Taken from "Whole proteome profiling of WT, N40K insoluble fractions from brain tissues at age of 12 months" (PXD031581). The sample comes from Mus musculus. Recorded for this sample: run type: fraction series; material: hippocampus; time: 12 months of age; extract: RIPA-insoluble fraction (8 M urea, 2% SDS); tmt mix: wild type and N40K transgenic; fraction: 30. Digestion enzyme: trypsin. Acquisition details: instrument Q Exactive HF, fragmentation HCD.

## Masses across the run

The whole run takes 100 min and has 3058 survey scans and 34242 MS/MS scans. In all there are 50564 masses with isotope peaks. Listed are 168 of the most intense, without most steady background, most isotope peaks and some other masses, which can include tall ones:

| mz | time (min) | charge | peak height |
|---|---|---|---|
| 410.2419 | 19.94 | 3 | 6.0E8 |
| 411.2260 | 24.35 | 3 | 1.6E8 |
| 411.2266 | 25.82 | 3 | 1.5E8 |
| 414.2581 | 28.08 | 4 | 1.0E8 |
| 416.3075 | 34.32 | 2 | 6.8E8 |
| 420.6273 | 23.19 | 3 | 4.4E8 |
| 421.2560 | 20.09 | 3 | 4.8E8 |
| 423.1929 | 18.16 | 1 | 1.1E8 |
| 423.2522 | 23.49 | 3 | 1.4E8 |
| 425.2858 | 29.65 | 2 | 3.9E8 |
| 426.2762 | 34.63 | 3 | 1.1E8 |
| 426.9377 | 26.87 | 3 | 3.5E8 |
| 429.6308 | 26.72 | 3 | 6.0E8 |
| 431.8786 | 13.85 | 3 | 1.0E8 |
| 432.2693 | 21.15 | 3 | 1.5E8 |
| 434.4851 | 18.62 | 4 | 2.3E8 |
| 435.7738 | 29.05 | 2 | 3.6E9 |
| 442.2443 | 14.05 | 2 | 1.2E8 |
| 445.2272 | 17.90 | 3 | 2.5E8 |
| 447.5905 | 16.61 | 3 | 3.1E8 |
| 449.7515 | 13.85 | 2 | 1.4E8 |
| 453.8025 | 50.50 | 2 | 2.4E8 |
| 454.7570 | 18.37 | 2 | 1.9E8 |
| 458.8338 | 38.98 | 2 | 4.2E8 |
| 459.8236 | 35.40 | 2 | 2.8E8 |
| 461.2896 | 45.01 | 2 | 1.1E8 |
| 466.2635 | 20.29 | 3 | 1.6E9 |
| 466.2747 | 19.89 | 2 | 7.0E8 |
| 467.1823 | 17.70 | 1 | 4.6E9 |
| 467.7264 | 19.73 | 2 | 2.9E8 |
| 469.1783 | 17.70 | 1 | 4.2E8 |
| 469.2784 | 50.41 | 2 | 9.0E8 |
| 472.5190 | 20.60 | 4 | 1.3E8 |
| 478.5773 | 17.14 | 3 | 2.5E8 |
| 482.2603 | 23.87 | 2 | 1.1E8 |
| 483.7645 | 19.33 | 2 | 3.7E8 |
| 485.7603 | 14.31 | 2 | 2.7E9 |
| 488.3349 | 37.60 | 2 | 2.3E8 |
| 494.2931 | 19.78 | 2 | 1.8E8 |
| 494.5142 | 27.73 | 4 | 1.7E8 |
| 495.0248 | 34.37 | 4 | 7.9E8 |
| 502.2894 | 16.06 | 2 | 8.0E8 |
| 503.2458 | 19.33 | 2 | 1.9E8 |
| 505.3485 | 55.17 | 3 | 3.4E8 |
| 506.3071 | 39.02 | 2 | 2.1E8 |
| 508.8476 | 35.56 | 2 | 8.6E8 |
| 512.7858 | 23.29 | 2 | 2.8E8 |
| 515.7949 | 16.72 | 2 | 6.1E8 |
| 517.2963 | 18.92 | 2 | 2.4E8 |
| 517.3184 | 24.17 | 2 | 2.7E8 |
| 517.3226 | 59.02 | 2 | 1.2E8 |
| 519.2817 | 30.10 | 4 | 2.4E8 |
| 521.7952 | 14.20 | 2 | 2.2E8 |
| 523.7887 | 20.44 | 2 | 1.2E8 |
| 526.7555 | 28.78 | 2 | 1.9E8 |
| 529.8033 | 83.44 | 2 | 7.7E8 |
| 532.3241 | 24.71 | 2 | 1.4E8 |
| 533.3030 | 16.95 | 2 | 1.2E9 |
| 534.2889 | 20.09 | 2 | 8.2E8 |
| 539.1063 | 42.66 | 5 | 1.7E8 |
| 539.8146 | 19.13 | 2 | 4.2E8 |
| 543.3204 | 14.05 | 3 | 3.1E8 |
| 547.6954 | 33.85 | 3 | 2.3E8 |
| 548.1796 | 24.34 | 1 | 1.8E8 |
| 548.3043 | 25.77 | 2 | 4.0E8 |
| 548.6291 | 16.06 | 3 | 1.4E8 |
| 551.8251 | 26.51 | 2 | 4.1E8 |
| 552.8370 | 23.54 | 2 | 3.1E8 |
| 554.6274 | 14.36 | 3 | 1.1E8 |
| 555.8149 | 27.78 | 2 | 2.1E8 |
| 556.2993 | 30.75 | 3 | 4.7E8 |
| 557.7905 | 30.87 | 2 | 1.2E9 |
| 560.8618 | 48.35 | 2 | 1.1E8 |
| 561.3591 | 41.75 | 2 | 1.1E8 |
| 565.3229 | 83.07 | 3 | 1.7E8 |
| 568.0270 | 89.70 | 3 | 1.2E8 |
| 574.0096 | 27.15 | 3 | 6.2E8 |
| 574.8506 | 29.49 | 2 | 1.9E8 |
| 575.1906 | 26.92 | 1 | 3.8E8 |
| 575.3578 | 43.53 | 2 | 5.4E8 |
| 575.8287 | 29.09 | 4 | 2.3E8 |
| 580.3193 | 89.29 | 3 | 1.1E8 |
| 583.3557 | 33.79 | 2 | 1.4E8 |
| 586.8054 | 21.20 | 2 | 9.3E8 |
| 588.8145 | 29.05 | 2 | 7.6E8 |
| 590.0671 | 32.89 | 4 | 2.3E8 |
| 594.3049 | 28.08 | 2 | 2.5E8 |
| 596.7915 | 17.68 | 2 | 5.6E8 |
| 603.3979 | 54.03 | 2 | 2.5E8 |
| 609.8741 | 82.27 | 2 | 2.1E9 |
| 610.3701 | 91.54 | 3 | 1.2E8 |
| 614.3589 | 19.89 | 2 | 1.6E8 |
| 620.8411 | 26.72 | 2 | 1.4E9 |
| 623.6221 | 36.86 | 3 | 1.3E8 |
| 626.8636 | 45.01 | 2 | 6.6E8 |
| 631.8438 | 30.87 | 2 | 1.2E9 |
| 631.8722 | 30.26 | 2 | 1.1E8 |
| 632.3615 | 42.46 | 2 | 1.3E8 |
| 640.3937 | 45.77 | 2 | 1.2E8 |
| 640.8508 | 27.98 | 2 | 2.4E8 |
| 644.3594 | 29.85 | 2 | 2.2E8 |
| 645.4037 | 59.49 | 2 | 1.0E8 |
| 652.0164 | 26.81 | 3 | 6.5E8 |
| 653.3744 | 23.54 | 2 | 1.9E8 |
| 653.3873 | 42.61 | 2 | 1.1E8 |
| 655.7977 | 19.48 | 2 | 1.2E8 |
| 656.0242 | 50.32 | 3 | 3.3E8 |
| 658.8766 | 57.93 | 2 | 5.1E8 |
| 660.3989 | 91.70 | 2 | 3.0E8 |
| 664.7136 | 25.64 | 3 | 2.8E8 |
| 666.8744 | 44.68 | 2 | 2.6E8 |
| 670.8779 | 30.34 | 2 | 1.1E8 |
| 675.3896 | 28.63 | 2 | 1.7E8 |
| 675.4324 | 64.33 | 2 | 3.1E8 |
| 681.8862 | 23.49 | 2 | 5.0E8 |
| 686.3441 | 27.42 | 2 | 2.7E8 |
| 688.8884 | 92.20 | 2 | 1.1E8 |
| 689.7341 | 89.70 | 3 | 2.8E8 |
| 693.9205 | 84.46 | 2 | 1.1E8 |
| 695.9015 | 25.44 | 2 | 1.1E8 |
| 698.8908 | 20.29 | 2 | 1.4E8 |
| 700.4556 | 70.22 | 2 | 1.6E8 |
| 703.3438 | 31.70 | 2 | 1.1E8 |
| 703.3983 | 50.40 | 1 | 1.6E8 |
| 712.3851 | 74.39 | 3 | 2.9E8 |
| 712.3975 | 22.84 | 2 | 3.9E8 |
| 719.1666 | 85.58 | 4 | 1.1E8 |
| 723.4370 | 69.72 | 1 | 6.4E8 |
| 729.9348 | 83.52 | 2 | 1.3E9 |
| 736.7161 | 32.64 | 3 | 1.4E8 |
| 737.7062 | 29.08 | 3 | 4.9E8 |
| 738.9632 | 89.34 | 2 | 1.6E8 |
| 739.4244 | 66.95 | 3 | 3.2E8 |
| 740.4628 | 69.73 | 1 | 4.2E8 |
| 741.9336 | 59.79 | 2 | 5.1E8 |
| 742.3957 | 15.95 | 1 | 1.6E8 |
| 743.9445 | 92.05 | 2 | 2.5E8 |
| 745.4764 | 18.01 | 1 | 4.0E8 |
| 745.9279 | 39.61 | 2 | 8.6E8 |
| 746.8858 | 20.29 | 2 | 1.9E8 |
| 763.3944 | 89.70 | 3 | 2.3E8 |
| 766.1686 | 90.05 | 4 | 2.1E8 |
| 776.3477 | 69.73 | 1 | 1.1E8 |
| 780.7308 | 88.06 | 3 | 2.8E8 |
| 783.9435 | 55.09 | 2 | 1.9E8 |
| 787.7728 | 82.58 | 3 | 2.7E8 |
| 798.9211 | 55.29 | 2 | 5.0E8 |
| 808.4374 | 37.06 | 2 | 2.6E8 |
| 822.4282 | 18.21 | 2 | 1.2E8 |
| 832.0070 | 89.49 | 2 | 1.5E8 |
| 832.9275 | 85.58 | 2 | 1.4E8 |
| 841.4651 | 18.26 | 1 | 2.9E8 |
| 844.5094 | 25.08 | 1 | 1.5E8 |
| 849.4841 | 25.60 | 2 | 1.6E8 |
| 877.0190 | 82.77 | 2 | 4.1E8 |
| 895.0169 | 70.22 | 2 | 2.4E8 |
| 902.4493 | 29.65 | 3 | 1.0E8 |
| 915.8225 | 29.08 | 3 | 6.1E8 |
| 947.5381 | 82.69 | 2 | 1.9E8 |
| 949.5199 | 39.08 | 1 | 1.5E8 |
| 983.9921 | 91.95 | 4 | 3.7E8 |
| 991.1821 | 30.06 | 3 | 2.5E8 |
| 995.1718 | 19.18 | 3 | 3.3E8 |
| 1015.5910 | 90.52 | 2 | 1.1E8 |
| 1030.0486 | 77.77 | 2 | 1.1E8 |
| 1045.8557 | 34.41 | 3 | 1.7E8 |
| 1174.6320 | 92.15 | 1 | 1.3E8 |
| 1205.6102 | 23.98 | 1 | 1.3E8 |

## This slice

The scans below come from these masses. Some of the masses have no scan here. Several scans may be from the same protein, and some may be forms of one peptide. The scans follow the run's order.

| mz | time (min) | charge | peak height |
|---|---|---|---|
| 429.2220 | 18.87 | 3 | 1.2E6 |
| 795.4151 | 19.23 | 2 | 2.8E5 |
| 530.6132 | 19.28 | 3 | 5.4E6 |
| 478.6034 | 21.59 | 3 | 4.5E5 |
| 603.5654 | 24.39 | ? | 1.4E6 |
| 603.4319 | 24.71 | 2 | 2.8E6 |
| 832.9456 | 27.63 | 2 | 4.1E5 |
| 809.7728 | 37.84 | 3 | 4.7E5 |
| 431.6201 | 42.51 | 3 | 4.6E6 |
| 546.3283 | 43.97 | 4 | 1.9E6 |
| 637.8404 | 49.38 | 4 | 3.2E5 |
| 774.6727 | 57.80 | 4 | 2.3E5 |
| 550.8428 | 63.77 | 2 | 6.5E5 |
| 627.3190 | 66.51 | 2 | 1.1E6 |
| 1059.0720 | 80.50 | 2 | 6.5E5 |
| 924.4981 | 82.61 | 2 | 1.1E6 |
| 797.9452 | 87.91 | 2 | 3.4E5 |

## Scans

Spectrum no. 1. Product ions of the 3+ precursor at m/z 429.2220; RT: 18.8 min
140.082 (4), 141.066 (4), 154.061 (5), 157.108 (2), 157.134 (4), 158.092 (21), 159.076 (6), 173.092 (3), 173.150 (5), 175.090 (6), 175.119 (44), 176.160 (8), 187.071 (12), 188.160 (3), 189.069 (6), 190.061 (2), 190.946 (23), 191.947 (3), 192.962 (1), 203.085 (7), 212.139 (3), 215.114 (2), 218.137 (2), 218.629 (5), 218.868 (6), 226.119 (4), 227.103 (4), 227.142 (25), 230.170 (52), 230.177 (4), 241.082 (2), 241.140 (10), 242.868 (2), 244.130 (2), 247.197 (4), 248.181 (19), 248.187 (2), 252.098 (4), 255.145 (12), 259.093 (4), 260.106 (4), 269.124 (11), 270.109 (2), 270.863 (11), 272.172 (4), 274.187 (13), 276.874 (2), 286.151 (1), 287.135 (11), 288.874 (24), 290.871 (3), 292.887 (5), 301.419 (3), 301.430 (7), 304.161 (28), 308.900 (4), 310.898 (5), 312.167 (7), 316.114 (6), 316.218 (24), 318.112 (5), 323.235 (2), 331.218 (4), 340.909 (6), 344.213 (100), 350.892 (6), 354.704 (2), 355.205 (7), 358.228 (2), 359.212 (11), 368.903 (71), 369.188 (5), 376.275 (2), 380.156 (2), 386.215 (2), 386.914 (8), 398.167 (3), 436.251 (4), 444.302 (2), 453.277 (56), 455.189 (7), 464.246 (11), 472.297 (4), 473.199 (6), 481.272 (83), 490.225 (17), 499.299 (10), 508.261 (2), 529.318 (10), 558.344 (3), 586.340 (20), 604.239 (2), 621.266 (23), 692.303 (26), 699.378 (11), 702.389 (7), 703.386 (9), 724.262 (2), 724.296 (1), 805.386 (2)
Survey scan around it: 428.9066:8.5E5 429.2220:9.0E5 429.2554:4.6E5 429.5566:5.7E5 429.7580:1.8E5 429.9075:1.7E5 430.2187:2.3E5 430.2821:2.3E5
Peptide candidates:
#1 (+229.16)-NHLAMGEER	99%
Source protein: Regulator of G-protein signaling 12 (Rgs12, Q8CGE9)
Peak annotations: 157.108: y1-H2O, 158.092: y1-NH3, 159.076: internal GE-CO, 175.090: internal AM-CO, 175.119: y1, 187.071: internal GE, 189.069: internal MG, 203.085: internal AM, 230.170: cleaved tag, 241.082: internal EE-H2O, 241.140: b2^2+, 259.093: internal EE, 260.106: internal AMG, 286.151: y2-H2O, 287.135: y2-NH3, 304.161: y2, 316.114: internal GEE, 316.218: a1, 318.112: internal MGE, 344.213: b1, 453.277: a2, 464.246: b2-NH3, 473.199: y4-NH3, 481.272: b2, 490.225: y4, 604.239: y5-NH3, 621.266: y5, 692.303: y6, 805.386: y7

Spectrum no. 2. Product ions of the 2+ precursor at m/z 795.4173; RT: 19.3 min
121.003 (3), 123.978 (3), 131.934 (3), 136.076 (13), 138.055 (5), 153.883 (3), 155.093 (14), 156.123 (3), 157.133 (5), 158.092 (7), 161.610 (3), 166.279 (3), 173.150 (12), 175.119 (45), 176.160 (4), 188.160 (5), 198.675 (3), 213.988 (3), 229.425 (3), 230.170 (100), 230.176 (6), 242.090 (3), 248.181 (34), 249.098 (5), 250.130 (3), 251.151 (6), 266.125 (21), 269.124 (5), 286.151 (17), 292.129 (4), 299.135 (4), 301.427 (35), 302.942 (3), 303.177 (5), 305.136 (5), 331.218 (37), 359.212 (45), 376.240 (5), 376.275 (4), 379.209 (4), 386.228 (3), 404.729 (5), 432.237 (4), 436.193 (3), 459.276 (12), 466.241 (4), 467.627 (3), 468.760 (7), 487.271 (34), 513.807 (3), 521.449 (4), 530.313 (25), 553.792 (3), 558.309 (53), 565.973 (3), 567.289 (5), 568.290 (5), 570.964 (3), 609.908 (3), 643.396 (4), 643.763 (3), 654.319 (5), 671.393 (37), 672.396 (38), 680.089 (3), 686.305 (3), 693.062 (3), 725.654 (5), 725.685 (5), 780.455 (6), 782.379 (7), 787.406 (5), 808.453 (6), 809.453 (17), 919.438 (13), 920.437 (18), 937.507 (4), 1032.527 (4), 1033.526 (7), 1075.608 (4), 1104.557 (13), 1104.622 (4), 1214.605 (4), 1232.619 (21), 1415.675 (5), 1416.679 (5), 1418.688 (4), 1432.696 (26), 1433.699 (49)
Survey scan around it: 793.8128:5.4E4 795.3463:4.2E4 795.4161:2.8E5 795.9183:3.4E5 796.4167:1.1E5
Peptide candidates:
#1 (+229.16)-EQALHQSTYQR	99%
Source protein: Solute carrier family 7 member 14 (Slc7a14, Q8BXR1)
Peak annotations: 136.076: imm. Y, 158.092: y1-NH3, 175.119: y1, 230.170: cleaved tag, 286.151: y2-NH3, 303.177: y2, 331.218: a1, 359.212: b1, 379.209: internal LHQ, 404.729: b5^2+, 459.276: a2, 466.241: y3, 468.760: b6^2+, 487.271: b2, 530.313: a3, 553.792: b8-H2O^2+, 558.309: b3, 567.289: y4, 643.396: a4, 654.319: y5, 671.393: b4, 780.455: a5, 782.379: y6, 808.453: b5, 919.438: y7, 1032.527: y8

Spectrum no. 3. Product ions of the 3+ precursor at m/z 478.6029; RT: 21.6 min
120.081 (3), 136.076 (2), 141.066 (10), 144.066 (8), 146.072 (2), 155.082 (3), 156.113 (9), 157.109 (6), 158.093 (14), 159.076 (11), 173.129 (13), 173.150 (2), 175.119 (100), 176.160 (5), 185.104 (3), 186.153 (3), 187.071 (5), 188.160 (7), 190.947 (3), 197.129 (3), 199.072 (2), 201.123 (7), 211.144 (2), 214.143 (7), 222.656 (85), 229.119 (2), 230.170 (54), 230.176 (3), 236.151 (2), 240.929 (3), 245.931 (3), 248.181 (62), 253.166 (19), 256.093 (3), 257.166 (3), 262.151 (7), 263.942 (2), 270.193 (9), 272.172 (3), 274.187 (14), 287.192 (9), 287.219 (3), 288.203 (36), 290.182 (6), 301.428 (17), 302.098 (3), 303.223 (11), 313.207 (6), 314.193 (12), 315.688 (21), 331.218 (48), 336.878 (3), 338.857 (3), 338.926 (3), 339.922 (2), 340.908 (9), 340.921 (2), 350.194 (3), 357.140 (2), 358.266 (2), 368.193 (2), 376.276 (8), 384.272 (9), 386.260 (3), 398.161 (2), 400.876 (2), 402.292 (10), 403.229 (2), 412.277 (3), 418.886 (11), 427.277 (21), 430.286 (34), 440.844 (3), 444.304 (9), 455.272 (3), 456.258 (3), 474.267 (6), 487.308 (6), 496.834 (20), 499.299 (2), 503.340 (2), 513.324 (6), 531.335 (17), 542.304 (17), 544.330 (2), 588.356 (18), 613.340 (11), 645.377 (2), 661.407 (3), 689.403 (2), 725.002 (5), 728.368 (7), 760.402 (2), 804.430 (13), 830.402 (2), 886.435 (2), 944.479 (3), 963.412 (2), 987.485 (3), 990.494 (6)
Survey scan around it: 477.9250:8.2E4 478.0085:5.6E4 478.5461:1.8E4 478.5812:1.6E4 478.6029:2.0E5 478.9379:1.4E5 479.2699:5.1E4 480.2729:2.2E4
Peptide candidates:
#1 (+229.16)-TVTGTDADLRR	98%
Source protein: Transcription initiation factor TFIID subunit 1 (Taf1, Q80UV9)
Peak annotations: 141.066: internal TG-H2O, 157.109: y1-H2O, 158.093: y1-NH3, 159.076: internal TG, 173.129: internal VT-CO, 175.119: y1, 187.071: internal DA, 201.123: internal VT, 214.143: y3-NH3^2+, 222.656: y3^2+, 229.119: internal DL, 230.170: cleaved tag, 270.193: internal LR, 302.098: internal DAD, 303.223: a1, 313.207: y2-H2O, 314.193: y2-NH3, 315.688: y5^2+, 331.218: b1, 402.292: a2, 412.277: b2-H2O, 427.277: y3-NH3, 430.286: b2, 444.304: y3, 456.258: internal ADLR, 503.340: a3, 513.324: b3-H2O, 531.335: b3, 542.304: y4-NH3, 588.356: b4, 613.340: y5-NH3, 661.407: a5, 689.403: b5, 728.368: y6-NH3, 804.430: b6, 886.435: y8-NH3, 987.485: y9-NH3, 990.494: b8

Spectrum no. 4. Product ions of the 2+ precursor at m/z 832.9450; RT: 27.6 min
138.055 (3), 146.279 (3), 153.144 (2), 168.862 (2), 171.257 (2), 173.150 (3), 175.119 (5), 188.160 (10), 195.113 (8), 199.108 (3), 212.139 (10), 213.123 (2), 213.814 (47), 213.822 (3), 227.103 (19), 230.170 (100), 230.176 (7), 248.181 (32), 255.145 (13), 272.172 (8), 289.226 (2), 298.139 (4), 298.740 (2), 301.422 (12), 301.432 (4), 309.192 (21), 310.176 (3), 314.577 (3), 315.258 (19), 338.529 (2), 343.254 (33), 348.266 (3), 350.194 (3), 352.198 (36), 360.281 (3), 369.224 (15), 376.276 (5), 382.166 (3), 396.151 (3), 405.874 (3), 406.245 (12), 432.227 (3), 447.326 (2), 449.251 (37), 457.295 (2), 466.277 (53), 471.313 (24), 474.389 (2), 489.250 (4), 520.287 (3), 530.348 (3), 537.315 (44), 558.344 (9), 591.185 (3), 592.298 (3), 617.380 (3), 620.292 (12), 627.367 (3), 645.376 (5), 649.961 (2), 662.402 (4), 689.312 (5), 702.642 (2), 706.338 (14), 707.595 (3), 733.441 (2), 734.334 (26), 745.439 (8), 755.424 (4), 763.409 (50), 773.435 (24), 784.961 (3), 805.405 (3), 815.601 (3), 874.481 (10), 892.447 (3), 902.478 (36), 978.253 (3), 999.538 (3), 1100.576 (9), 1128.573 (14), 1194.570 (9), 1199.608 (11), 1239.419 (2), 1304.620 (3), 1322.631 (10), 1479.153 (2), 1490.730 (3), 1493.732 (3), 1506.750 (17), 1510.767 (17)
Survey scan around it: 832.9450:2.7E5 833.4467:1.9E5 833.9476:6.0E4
Peptide candidates:
#1 (+229.16)-LQSSQEPEAPPPR	99%
Source protein: Melanoma-associated antigen D1 (Maged2, Q9ER67)
Peak annotations: 175.119: y1, 195.113: internal PP, 199.108: internal EP-CO, 227.103: internal EP, 230.170: cleaved tag, 255.145: y2-NH3, 272.172: y2, 298.139: internal PEA, 315.258: a1, 343.254: b1, 352.198: y3-NH3, 369.224: y3, 449.251: y4-NH3, 466.277: y4, 471.313: b2, 520.287: y5-NH3, 530.348: a3, 537.315: y5, 558.344: b3, 617.380: a4, 627.367: b4-H2O, 645.376: b4, 745.439: a5, 755.424: b5-H2O, 763.409: y7, 773.435: b5, 874.481: a6, 892.447: y8, 902.478: b6, 999.538: b7, 1100.576: a8, 1128.573: b8, 1194.570: y11, 1199.608: b9, 1304.620: y12-H2O, 1322.631: y12

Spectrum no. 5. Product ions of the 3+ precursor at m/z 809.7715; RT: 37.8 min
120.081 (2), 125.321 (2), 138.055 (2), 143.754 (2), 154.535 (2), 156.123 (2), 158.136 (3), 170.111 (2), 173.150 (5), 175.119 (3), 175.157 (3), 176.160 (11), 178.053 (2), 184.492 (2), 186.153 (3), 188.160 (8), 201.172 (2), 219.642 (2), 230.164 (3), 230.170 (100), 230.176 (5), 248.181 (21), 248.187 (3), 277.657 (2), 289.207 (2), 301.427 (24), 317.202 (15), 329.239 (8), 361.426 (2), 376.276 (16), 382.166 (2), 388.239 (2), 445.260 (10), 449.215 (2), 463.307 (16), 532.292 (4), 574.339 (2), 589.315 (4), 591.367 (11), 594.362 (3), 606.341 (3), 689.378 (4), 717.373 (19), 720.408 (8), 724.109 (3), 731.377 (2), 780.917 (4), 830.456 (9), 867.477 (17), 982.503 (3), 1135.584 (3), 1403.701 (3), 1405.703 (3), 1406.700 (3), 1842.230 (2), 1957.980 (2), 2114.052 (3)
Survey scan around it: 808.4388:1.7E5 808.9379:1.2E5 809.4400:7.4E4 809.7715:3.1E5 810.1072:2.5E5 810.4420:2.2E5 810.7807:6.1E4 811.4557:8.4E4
Peptide candidates:
#1 (+229.16)-SQSGQIK(+229.16)EEDFEQSK(+229.16)	99%
Source protein: Transcription factor 20 (Tcf20, Q9EPQ8)
Peak annotations: 120.081: imm. F, 230.170: cleaved tag, 289.207: a1, 317.202: b1, 376.276: y1, 445.260: b2, 463.307: y2, 532.292: b3, 574.339: y3-NH3, 589.315: b4, 591.367: y3, 594.362: b7^2+, 689.378: a5, 717.373: b5, 720.408: y4, 731.377: internal K(+229.16)EED, 780.917: b10^2+, 830.456: b6, 867.477: y5, 982.503: y6

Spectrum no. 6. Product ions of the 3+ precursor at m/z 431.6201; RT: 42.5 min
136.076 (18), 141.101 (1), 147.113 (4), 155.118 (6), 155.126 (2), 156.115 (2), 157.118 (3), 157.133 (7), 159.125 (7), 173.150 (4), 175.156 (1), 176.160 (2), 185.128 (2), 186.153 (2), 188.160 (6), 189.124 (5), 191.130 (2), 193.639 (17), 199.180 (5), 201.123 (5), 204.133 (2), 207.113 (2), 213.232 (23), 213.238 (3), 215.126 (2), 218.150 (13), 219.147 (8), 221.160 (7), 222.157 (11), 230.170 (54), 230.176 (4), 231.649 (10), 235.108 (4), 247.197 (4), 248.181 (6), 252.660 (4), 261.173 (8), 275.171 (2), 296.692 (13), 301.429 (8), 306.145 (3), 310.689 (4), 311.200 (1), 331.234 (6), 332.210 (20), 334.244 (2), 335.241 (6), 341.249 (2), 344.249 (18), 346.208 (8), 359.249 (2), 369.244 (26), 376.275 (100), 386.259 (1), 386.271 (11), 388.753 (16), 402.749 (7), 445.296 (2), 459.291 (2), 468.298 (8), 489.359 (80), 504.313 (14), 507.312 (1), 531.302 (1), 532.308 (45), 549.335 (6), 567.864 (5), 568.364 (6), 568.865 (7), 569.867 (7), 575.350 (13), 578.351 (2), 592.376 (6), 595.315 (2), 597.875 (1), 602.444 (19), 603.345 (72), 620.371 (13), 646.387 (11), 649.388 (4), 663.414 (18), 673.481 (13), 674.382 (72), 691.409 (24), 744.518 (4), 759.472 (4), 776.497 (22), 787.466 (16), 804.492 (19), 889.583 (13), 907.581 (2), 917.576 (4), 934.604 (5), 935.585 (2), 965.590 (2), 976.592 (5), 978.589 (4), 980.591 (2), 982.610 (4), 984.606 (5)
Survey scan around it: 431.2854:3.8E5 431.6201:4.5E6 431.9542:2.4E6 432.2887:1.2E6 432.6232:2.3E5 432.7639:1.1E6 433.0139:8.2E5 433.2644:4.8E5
Peptide candidates:
#1 (+229.16)-RYAALLK(+229.16)	99%
Source protein: Leucine-rich PPR motif-containing protein, mitochondrial (Lrpprc, Q6PB66)
Peak annotations: 136.076: imm. Y, 157.133: internal AL-CO, 185.128: internal AL, 193.639: b1^2+, 207.113: internal YA-CO, 230.170: cleaved tag, 235.108: internal YA, 275.171: b2^2+, 306.145: internal YAA, 310.689: b3^2+, 346.208: b4^2+, 359.249: y1-NH3, 376.275: y1, 386.271: b1, 402.749: b5^2+, 459.291: b6^2+, 489.359: y2, 532.308: b2-NH3, 549.335: b2, 592.376: a3, 602.444: y3, 603.345: b3-NH3, 620.371: b3, 663.414: a4, 673.481: y4, 674.382: b4-NH3, 691.409: b4, 744.518: y5, 776.497: a5, 787.466: b5-NH3, 804.492: b5, 889.583: a6, 907.581: y6, 917.576: b6

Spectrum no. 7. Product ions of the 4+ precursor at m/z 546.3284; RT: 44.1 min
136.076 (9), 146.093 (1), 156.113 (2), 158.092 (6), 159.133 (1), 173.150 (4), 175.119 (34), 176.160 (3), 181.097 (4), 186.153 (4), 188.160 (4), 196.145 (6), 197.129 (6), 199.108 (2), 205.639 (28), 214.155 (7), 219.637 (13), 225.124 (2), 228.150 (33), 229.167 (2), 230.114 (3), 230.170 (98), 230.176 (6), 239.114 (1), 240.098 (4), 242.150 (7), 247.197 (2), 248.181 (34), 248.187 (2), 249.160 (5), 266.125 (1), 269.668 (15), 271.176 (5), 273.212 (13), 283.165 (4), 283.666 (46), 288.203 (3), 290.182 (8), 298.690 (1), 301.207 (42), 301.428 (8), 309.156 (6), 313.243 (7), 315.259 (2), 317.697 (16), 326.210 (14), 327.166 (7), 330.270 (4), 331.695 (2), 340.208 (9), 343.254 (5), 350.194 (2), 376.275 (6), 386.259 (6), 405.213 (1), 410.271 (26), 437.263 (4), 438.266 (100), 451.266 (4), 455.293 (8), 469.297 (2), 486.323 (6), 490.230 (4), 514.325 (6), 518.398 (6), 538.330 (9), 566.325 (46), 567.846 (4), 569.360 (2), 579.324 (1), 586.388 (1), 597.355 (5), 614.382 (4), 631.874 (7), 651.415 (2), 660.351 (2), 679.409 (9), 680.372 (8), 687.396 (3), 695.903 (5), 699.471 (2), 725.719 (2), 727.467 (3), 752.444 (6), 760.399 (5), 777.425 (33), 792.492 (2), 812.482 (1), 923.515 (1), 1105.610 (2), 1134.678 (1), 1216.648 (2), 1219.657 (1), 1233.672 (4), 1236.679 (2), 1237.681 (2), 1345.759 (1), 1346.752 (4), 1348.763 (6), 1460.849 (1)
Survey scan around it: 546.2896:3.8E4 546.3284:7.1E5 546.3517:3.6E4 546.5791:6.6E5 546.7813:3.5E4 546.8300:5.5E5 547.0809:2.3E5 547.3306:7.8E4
Peptide candidates:
#1 (+229.16)-AHQILQQK(+229.16)PTQYLR	99%
Source protein: 1-phosphatidylinositol 4,5-bisphosphate phosphodiesterase eta-2 (Plch2, A2AP18)
Peak annotations: 136.076: imm. Y, 158.092: y1-NH3, 175.119: y1, 181.097: internal PT-H2O, 199.108: internal PT, 214.155: internal QI-CO, 219.637: b2^2+, 230.114: internal TQ, 230.170: cleaved tag, 242.150: internal QI, 266.125: internal HQ, 271.176: y2-NH3, 273.212: a1, 283.666: b3^2+, 288.203: y2, 301.207: b1, 309.156: internal PTQ-H2O, 327.166: internal PTQ, 331.695: b4-NH3^2+, 340.208: b4^2+, 405.213: internal QYL, 410.271: a2, 438.266: b2, 451.266: y3, 469.297: b8^3+, 486.323: internal QK(+229.16), 490.230: internal PTQY, 538.330: a3, 566.325: b3, 567.846: y7^2+, 579.324: y4, 614.382: internal QQK(+229.16), 631.874: y8^2+, 651.415: a4, 679.409: b4, 680.372: y5, 687.396: y9-NH3^2+, 695.903: y9^2+, 727.467: internal LQQK(+229.16), 752.444: y10^2+, 760.399: y6-NH3, 777.425: y6, 792.492: b5, 1134.678: y7

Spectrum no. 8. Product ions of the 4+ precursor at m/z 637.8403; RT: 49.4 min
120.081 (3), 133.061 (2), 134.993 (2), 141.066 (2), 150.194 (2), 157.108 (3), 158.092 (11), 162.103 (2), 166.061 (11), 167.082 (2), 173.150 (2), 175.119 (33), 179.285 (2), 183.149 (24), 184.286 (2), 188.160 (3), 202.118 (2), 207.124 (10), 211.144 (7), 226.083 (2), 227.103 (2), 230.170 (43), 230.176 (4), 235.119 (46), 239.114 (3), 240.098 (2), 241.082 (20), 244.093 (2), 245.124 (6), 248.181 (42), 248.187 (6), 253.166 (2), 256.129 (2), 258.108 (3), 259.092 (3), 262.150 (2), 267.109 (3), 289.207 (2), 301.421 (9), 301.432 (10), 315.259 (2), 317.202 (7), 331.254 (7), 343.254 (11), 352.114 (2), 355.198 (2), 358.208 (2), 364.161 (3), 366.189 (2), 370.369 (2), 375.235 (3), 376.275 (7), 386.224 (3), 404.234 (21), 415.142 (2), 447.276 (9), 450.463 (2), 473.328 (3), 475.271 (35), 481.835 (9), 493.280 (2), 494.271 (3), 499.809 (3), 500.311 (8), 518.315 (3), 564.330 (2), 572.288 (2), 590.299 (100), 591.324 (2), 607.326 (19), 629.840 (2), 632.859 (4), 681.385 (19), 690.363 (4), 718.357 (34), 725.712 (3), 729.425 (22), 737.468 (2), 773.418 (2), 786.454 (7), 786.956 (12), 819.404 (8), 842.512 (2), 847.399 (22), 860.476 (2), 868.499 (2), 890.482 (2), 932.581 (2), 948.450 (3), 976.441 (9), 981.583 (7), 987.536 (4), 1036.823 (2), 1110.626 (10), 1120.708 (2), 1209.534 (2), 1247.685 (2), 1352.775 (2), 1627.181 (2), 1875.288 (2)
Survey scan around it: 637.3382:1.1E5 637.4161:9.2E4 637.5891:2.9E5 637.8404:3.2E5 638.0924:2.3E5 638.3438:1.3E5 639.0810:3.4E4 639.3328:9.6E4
Peptide candidates:
#1 (+229.16)-SSADQEEPLPHELRPSAVLSR isolated at M+1	99%
Source protein: Germinal-center associated nuclear protein (Mcm3ap, Q9WUU9)
Peak annotations: 157.108: y1-H2O, 158.092: y1-NH3, 175.119: y1, 183.149: internal PL-CO, 207.124: internal PH-CO, 211.144: internal PL, 227.103: internal EP, 230.170: cleaved tag, 235.119: internal PH, 239.114: internal HE-CO, 240.098: internal QE-H2O, 241.082: internal EE-H2O, 244.093: internal DQ, 245.124: y2-NH3, 256.129: internal PSA, 258.108: internal QE, 259.092: internal EE, 262.150: y2, 267.109: internal HE, 289.207: a1, 317.202: b1, 355.198: internal PSAV, 358.208: y3-NH3, 364.161: internal PHE, 375.235: y3, 386.224: b2-H2O, 404.234: b2, 447.276: a3, 475.271: b3, 499.809: y9^2+, 500.311: y9^2+ iso1, 564.330: y10^2+, 572.288: b4-H2O, 590.299: b4, 632.859: y11^2+, 681.385: y12^2+, 690.363: a5, 718.357: b5, 729.425: y7, 786.454: y14^2+, 786.956: y14^2+ iso1, 819.404: a6, 847.399: b6, 868.499: y8-NH3, 948.450: a7, 976.441: b7, 981.583: y9-NH3, 1110.626: y10-NH3, 1247.685: y11-NH3

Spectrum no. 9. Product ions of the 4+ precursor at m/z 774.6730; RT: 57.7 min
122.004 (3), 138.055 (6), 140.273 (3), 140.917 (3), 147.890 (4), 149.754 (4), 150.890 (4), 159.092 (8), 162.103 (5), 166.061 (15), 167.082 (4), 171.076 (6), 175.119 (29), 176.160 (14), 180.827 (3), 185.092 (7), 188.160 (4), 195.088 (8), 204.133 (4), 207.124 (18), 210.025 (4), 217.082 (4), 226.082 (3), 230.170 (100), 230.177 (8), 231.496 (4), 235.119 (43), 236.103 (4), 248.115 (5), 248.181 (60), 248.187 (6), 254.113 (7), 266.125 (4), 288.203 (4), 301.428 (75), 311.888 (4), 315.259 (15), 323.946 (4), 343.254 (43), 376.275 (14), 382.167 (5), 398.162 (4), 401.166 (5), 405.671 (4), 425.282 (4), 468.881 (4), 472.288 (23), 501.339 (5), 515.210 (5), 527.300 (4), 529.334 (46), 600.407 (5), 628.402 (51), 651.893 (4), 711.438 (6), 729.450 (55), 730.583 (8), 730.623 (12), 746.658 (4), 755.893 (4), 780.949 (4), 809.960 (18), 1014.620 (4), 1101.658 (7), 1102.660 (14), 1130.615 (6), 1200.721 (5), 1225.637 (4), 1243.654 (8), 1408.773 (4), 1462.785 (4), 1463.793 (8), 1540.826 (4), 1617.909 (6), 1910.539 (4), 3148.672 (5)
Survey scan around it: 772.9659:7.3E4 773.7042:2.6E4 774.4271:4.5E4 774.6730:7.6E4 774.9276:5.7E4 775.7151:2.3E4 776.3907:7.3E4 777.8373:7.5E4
Peptide candidates:
#1 (+229.16)-LWVTPSSENPHGATSTVSQGK(+229.16)PSLR isolated at M+1	98%
Source protein: Tight junction protein 1 (Tjp1, A0A0U1RPB2)
Peak annotations: 159.092: imm. W, 175.119: y1, 230.170: cleaved tag, 266.125: internal HGA, 288.203: y2, 315.259: a1, 343.254: b1, 401.166: internal PSSE, 472.288: y4, 501.339: a2, 515.210: internal PSSEN, 529.334: b2, 600.407: a3, 628.402: b3, 711.438: b4-H2O, 729.450: b4, 780.949: y13^2+, 1014.620: y7, 1101.658: y8, 1102.660: y8 iso1, 1200.721: y9, 1225.637: b9-H2O, 1243.654: b9, 1617.909: y14

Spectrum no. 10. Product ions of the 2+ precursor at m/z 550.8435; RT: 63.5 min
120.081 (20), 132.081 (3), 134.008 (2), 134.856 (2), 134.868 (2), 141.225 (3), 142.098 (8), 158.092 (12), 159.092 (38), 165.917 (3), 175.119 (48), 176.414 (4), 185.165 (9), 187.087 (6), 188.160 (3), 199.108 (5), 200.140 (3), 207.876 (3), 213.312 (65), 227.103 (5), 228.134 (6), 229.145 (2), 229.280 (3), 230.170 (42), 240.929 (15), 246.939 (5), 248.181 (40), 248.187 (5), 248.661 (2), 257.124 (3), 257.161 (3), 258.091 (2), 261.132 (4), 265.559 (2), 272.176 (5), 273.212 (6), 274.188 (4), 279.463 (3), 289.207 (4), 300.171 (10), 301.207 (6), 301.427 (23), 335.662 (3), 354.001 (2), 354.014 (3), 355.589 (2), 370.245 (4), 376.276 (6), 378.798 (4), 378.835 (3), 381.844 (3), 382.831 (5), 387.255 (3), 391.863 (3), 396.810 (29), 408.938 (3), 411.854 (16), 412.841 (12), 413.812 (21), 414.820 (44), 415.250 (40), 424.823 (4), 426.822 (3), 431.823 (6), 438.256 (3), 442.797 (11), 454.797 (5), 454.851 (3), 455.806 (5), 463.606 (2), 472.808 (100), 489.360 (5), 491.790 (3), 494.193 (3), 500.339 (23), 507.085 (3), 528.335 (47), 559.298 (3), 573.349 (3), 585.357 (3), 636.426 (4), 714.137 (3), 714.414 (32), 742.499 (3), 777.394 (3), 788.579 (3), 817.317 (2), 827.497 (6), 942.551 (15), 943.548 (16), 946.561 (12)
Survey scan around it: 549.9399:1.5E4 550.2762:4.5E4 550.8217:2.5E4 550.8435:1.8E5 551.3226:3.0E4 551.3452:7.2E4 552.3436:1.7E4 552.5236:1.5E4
Peptide candidates:
#1 (+229.16)-ANIWLVR	95%
Source protein: Acyl-coenzyme A thioesterase MBLAC2 (Mblac2, Q8BL86)
Peak annotations: 158.092: y1-NH3, 159.092: imm. W, 175.119: y1, 230.170: cleaved tag, 257.161: y2-NH3, 273.212: a1, 274.188: y2, 301.207: b1, 370.245: y3-NH3, 387.255: a2, 415.250: b2, 500.339: a3, 528.335: b3, 573.349: y4, 714.414: b4, 827.497: b5

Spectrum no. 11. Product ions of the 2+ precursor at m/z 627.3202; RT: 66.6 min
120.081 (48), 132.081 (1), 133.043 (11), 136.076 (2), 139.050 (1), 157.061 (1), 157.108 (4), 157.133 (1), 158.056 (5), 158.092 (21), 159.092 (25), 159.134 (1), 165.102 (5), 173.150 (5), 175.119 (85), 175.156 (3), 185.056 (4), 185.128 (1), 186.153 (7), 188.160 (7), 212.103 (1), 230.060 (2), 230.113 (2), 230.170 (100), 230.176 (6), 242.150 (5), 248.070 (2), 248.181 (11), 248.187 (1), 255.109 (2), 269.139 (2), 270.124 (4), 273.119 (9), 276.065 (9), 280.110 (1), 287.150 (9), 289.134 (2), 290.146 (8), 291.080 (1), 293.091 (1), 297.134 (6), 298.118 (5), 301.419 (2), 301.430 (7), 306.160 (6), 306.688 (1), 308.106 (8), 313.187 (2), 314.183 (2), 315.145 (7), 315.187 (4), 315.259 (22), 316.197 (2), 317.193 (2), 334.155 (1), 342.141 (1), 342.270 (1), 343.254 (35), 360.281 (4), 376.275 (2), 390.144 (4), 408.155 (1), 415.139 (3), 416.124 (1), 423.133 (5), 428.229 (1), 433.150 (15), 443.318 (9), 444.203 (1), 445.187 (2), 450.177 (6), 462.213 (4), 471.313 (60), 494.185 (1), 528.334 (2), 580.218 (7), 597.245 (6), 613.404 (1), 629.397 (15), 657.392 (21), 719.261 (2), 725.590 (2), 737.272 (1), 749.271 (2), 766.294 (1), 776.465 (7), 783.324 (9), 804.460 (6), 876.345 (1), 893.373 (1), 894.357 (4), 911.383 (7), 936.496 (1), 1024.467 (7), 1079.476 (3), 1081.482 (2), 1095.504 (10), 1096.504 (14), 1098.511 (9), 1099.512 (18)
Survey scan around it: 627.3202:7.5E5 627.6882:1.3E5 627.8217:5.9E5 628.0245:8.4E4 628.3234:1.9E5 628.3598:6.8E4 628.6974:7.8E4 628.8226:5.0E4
Peptide candidates:
#1 (+229.16)-LQWFC(+57.02)DR	99%
Source protein: Leucine-rich PPR motif-containing protein, mitochondrial (Lrpprc, Q6PB66)
Peak annotations: 120.081: imm. F, 133.043: imm. C(cam), 157.108: y1-H2O, 158.092: y1-NH3, 159.092: imm. W, 175.119: y1, 230.170: cleaved tag, 248.070: internal C(+57.02)D-CO, 273.119: y2-NH3, 276.065: internal C(+57.02)D, 280.110: internal FC(+57.02)-CO, 287.150: internal QW-CO, 290.146: y2, 306.160: internal WF-CO, 308.106: internal FC(+57.02), 315.145: internal QW, 315.259: a1, 334.155: internal WF, 343.254: b1, 423.133: internal FC(+57.02)D, 433.150: y3-NH3, 443.318: a2, 450.177: y3, 462.213: internal QWF, 471.313: b2, 494.185: internal WFC(+57.02), 580.218: y4-NH3, 597.245: y4, 629.397: a3, 657.392: b3, 766.294: y5-NH3, 776.465: a4, 783.324: y5, 804.460: b4, 893.373: y6-H2O, 894.357: y6-NH3, 911.383: y6

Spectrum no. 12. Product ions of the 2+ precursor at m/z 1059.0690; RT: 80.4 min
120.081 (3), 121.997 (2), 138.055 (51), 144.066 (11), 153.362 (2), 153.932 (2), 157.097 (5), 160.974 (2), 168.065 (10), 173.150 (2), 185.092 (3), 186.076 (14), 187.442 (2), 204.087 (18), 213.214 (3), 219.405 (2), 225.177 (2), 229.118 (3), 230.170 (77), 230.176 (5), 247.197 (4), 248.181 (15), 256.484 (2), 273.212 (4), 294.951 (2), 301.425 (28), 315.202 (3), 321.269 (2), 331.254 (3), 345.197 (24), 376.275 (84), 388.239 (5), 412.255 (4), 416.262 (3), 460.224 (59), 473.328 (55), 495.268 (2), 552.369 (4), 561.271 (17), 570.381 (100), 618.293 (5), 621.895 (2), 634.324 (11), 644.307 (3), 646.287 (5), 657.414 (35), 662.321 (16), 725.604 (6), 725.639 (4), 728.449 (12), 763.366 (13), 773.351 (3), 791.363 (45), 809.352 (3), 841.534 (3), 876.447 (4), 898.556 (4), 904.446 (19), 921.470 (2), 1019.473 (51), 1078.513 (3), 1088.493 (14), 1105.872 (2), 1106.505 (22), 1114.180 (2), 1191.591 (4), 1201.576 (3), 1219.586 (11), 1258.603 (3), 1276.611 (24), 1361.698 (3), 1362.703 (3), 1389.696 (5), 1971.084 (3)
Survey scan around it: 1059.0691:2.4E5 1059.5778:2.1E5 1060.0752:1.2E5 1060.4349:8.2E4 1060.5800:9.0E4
Peptide candidates:
#1 (+229.16)-DDTTELDSLGLASPPK(+229.16)	99%
Source protein: Predicted gene, 56451 (Gm56451, A0A338P6I9)
Peak annotations: 157.097: internal SP-CO, 185.092: internal SP, 229.118: internal LD, 230.170: cleaved tag, 345.197: b1, 376.275: y1, 460.224: b2, 473.328: y2, 552.369: y3-H2O, 561.271: b3, 570.381: y3, 634.324: a4, 644.307: b4-H2O, 657.414: y4, 662.321: b4, 728.449: y5, 763.366: a5, 773.351: b5-H2O, 791.363: b5, 841.534: y6, 876.447: a6, 898.556: y7, 904.446: b6, 1019.473: b7, 1078.513: a8, 1088.493: b8-H2O, 1106.505: b8, 1191.591: a9, 1201.576: b9-H2O, 1219.586: b9, 1258.603: b10-H2O, 1276.611: b10, 1361.698: a11, 1362.703: a11 iso1, 1389.696: b11

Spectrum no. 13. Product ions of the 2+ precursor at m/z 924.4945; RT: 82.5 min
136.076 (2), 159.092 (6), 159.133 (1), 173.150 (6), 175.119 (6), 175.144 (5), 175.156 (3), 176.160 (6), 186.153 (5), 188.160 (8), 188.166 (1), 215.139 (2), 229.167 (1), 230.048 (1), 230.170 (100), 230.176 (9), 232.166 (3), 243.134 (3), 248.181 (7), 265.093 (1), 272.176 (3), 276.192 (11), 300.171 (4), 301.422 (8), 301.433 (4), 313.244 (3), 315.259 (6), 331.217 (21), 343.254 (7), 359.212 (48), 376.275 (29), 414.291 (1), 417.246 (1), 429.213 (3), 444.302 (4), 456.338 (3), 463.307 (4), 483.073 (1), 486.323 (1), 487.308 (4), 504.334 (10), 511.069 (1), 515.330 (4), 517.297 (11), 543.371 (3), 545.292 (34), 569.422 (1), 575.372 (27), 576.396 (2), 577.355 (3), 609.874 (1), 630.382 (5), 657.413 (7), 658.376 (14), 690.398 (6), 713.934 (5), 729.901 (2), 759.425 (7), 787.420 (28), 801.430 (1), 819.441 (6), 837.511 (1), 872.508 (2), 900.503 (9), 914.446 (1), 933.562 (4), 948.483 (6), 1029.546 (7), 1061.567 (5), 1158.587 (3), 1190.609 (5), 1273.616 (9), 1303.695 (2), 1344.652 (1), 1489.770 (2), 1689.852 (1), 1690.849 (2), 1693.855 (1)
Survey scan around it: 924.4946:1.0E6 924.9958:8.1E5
Peptide candidates:
#1 (+229.16)-EWLELEEDAQK(+229.16)	99%
Source protein: Striatin-interacting proteins 2 (Strip2, Q8C9H6)
Peak annotations: 159.092: imm. W, 215.139: internal LE-CO, 230.170: cleaved tag, 243.134: internal LE, 272.176: internal WL-CO, 300.171: internal WL, 331.217: a1, 359.212: b1, 376.275: y1, 429.213: internal WLE, 486.323: y2-H2O, 487.308: y2-NH3, 504.334: y2, 517.297: a2, 545.292: b2, 575.372: y3, 630.382: a3, 658.376: b3, 690.398: y4, 759.425: a4, 787.420: b4, 801.430: y5-H2O, 819.441: y5, 872.508: a5, 900.503: b5, 948.483: y6, 1029.546: b6, 1061.567: y7, 1158.587: b7, 1190.609: y8, 1273.616: b8, 1303.695: y9, 1344.652: b9, 1489.770: y10

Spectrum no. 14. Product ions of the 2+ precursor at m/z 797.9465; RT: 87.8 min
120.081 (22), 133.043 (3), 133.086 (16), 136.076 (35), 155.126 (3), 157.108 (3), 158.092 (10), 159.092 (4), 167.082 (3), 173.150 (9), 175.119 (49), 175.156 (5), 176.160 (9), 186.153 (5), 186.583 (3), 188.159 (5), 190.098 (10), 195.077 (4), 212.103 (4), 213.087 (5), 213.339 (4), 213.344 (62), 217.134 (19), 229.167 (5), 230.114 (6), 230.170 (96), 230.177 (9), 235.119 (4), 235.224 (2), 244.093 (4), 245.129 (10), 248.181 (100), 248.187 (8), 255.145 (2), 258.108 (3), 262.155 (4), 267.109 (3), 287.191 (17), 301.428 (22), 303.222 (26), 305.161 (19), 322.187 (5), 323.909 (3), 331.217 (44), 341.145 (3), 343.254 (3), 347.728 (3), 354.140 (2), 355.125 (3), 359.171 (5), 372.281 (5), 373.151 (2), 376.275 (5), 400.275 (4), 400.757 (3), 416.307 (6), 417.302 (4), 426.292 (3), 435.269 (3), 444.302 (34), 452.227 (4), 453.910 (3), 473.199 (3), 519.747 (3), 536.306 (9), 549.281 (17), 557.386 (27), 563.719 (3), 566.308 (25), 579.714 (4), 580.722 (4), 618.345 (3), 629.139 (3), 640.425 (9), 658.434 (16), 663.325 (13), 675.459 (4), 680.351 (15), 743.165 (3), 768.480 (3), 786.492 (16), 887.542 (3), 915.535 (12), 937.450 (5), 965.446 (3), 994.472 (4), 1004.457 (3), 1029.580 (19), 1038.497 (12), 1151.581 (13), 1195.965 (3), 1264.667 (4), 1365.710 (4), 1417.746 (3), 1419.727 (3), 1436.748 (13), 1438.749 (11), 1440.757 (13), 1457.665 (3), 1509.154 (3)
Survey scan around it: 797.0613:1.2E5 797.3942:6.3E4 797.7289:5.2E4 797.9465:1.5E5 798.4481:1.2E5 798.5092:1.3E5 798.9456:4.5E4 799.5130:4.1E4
Peptide candidates:
#1 (+229.16)-TLLTQENPFFR	99%
Source protein: RNA cytosine C(5)-methyltransferase NSUN2 (Nsun2, Q1HFZ0)
Peak annotations: 120.081: imm. F, 157.108: y1-H2O, 158.092: y1-NH3, 175.119: y1, 230.170: cleaved tag, 303.222: a1, 305.161: y2-NH3, 322.187: y2, 331.217: b1, 341.145: internal ENP, 359.171: internal NPF, 416.307: a2, 426.292: b2-H2O, 444.302: b2, 452.227: y3-NH3, 473.199: internal TQEN, 549.281: y4-NH3, 557.386: b3, 566.308: y4, 640.425: b4-H2O, 658.434: b4, 663.325: y5-NH3, 680.351: y5, 768.480: b5-H2O, 786.492: b5, 887.542: a6, 915.535: b6, 937.450: y7, 1029.580: b7, 1038.497: y8, 1151.581: y9, 1264.667: y10

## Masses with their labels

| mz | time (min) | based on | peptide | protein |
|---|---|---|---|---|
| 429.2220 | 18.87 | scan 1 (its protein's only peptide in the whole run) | (+229.16)-NHLAMGEER | Rgs12 (rests on one peptide) |
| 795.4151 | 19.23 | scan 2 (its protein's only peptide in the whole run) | (+229.16)-EQALHQSTYQR | Slc7a14 (rests on one peptide) |
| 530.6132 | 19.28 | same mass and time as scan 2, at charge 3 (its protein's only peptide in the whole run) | (+229.16)-EQALHQSTYQR | Slc7a14 (rests on one peptide) |
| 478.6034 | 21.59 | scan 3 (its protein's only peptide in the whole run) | (+229.16)-TVTGTDADLRR | Taf1 (rests on one peptide) |
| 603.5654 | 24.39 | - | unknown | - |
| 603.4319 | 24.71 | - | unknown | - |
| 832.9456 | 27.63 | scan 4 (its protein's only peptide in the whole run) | (+229.16)-LQSSQEPEAPPPR | Maged2 (rests on one peptide) |
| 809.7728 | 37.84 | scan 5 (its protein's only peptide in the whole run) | (+229.16)-SQSGQIK(+229.16)EEDFEQSK(+229.16) | Tcf20 (rests on one peptide) |
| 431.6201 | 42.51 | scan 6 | (+229.16)-RYAALLK(+229.16) | Lrpprc |
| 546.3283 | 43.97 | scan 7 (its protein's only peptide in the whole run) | (+229.16)-AHQILQQK(+229.16)PTQYLR | Plch2 (rests on one peptide) |
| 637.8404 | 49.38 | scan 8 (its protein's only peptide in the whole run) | (+229.16)-SSADQEEPLPHELRPSAVLSR isolated at M+1 | Mcm3ap (rests on one peptide) |
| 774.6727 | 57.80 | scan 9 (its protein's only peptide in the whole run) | (+229.16)-LWVTPSSENPHGATSTVSQGK(+229.16)PSLR isolated at M+1 | Tjp1 (rests on one peptide) |
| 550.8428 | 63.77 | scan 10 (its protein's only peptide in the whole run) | (+229.16)-ANIWLVR | Mblac2 (rests on one peptide) |
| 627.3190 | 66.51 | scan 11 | (+229.16)-LQWFC(+57.02)DR | Lrpprc |
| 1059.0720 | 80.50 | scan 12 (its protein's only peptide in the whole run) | (+229.16)-DDTTELDSLGLASPPK(+229.16) | Predicted gene, 56451 (A0A338P6I9) (rests on one peptide) |
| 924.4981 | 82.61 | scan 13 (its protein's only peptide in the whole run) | (+229.16)-EWLELEEDAQK(+229.16) | Strip2 (rests on one peptide) |
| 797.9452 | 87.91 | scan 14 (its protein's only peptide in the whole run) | (+229.16)-TLLTQENPFFR | Nsun2 (rests on one peptide) |

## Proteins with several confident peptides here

- Scans 6 and 11: 2 peptides of Leucine-rich PPR motif-containing protein, mitochondrial (Lrpprc, Q6PB66). These scans cover residues 922-928 and 1356-1362 of its 1392 residues.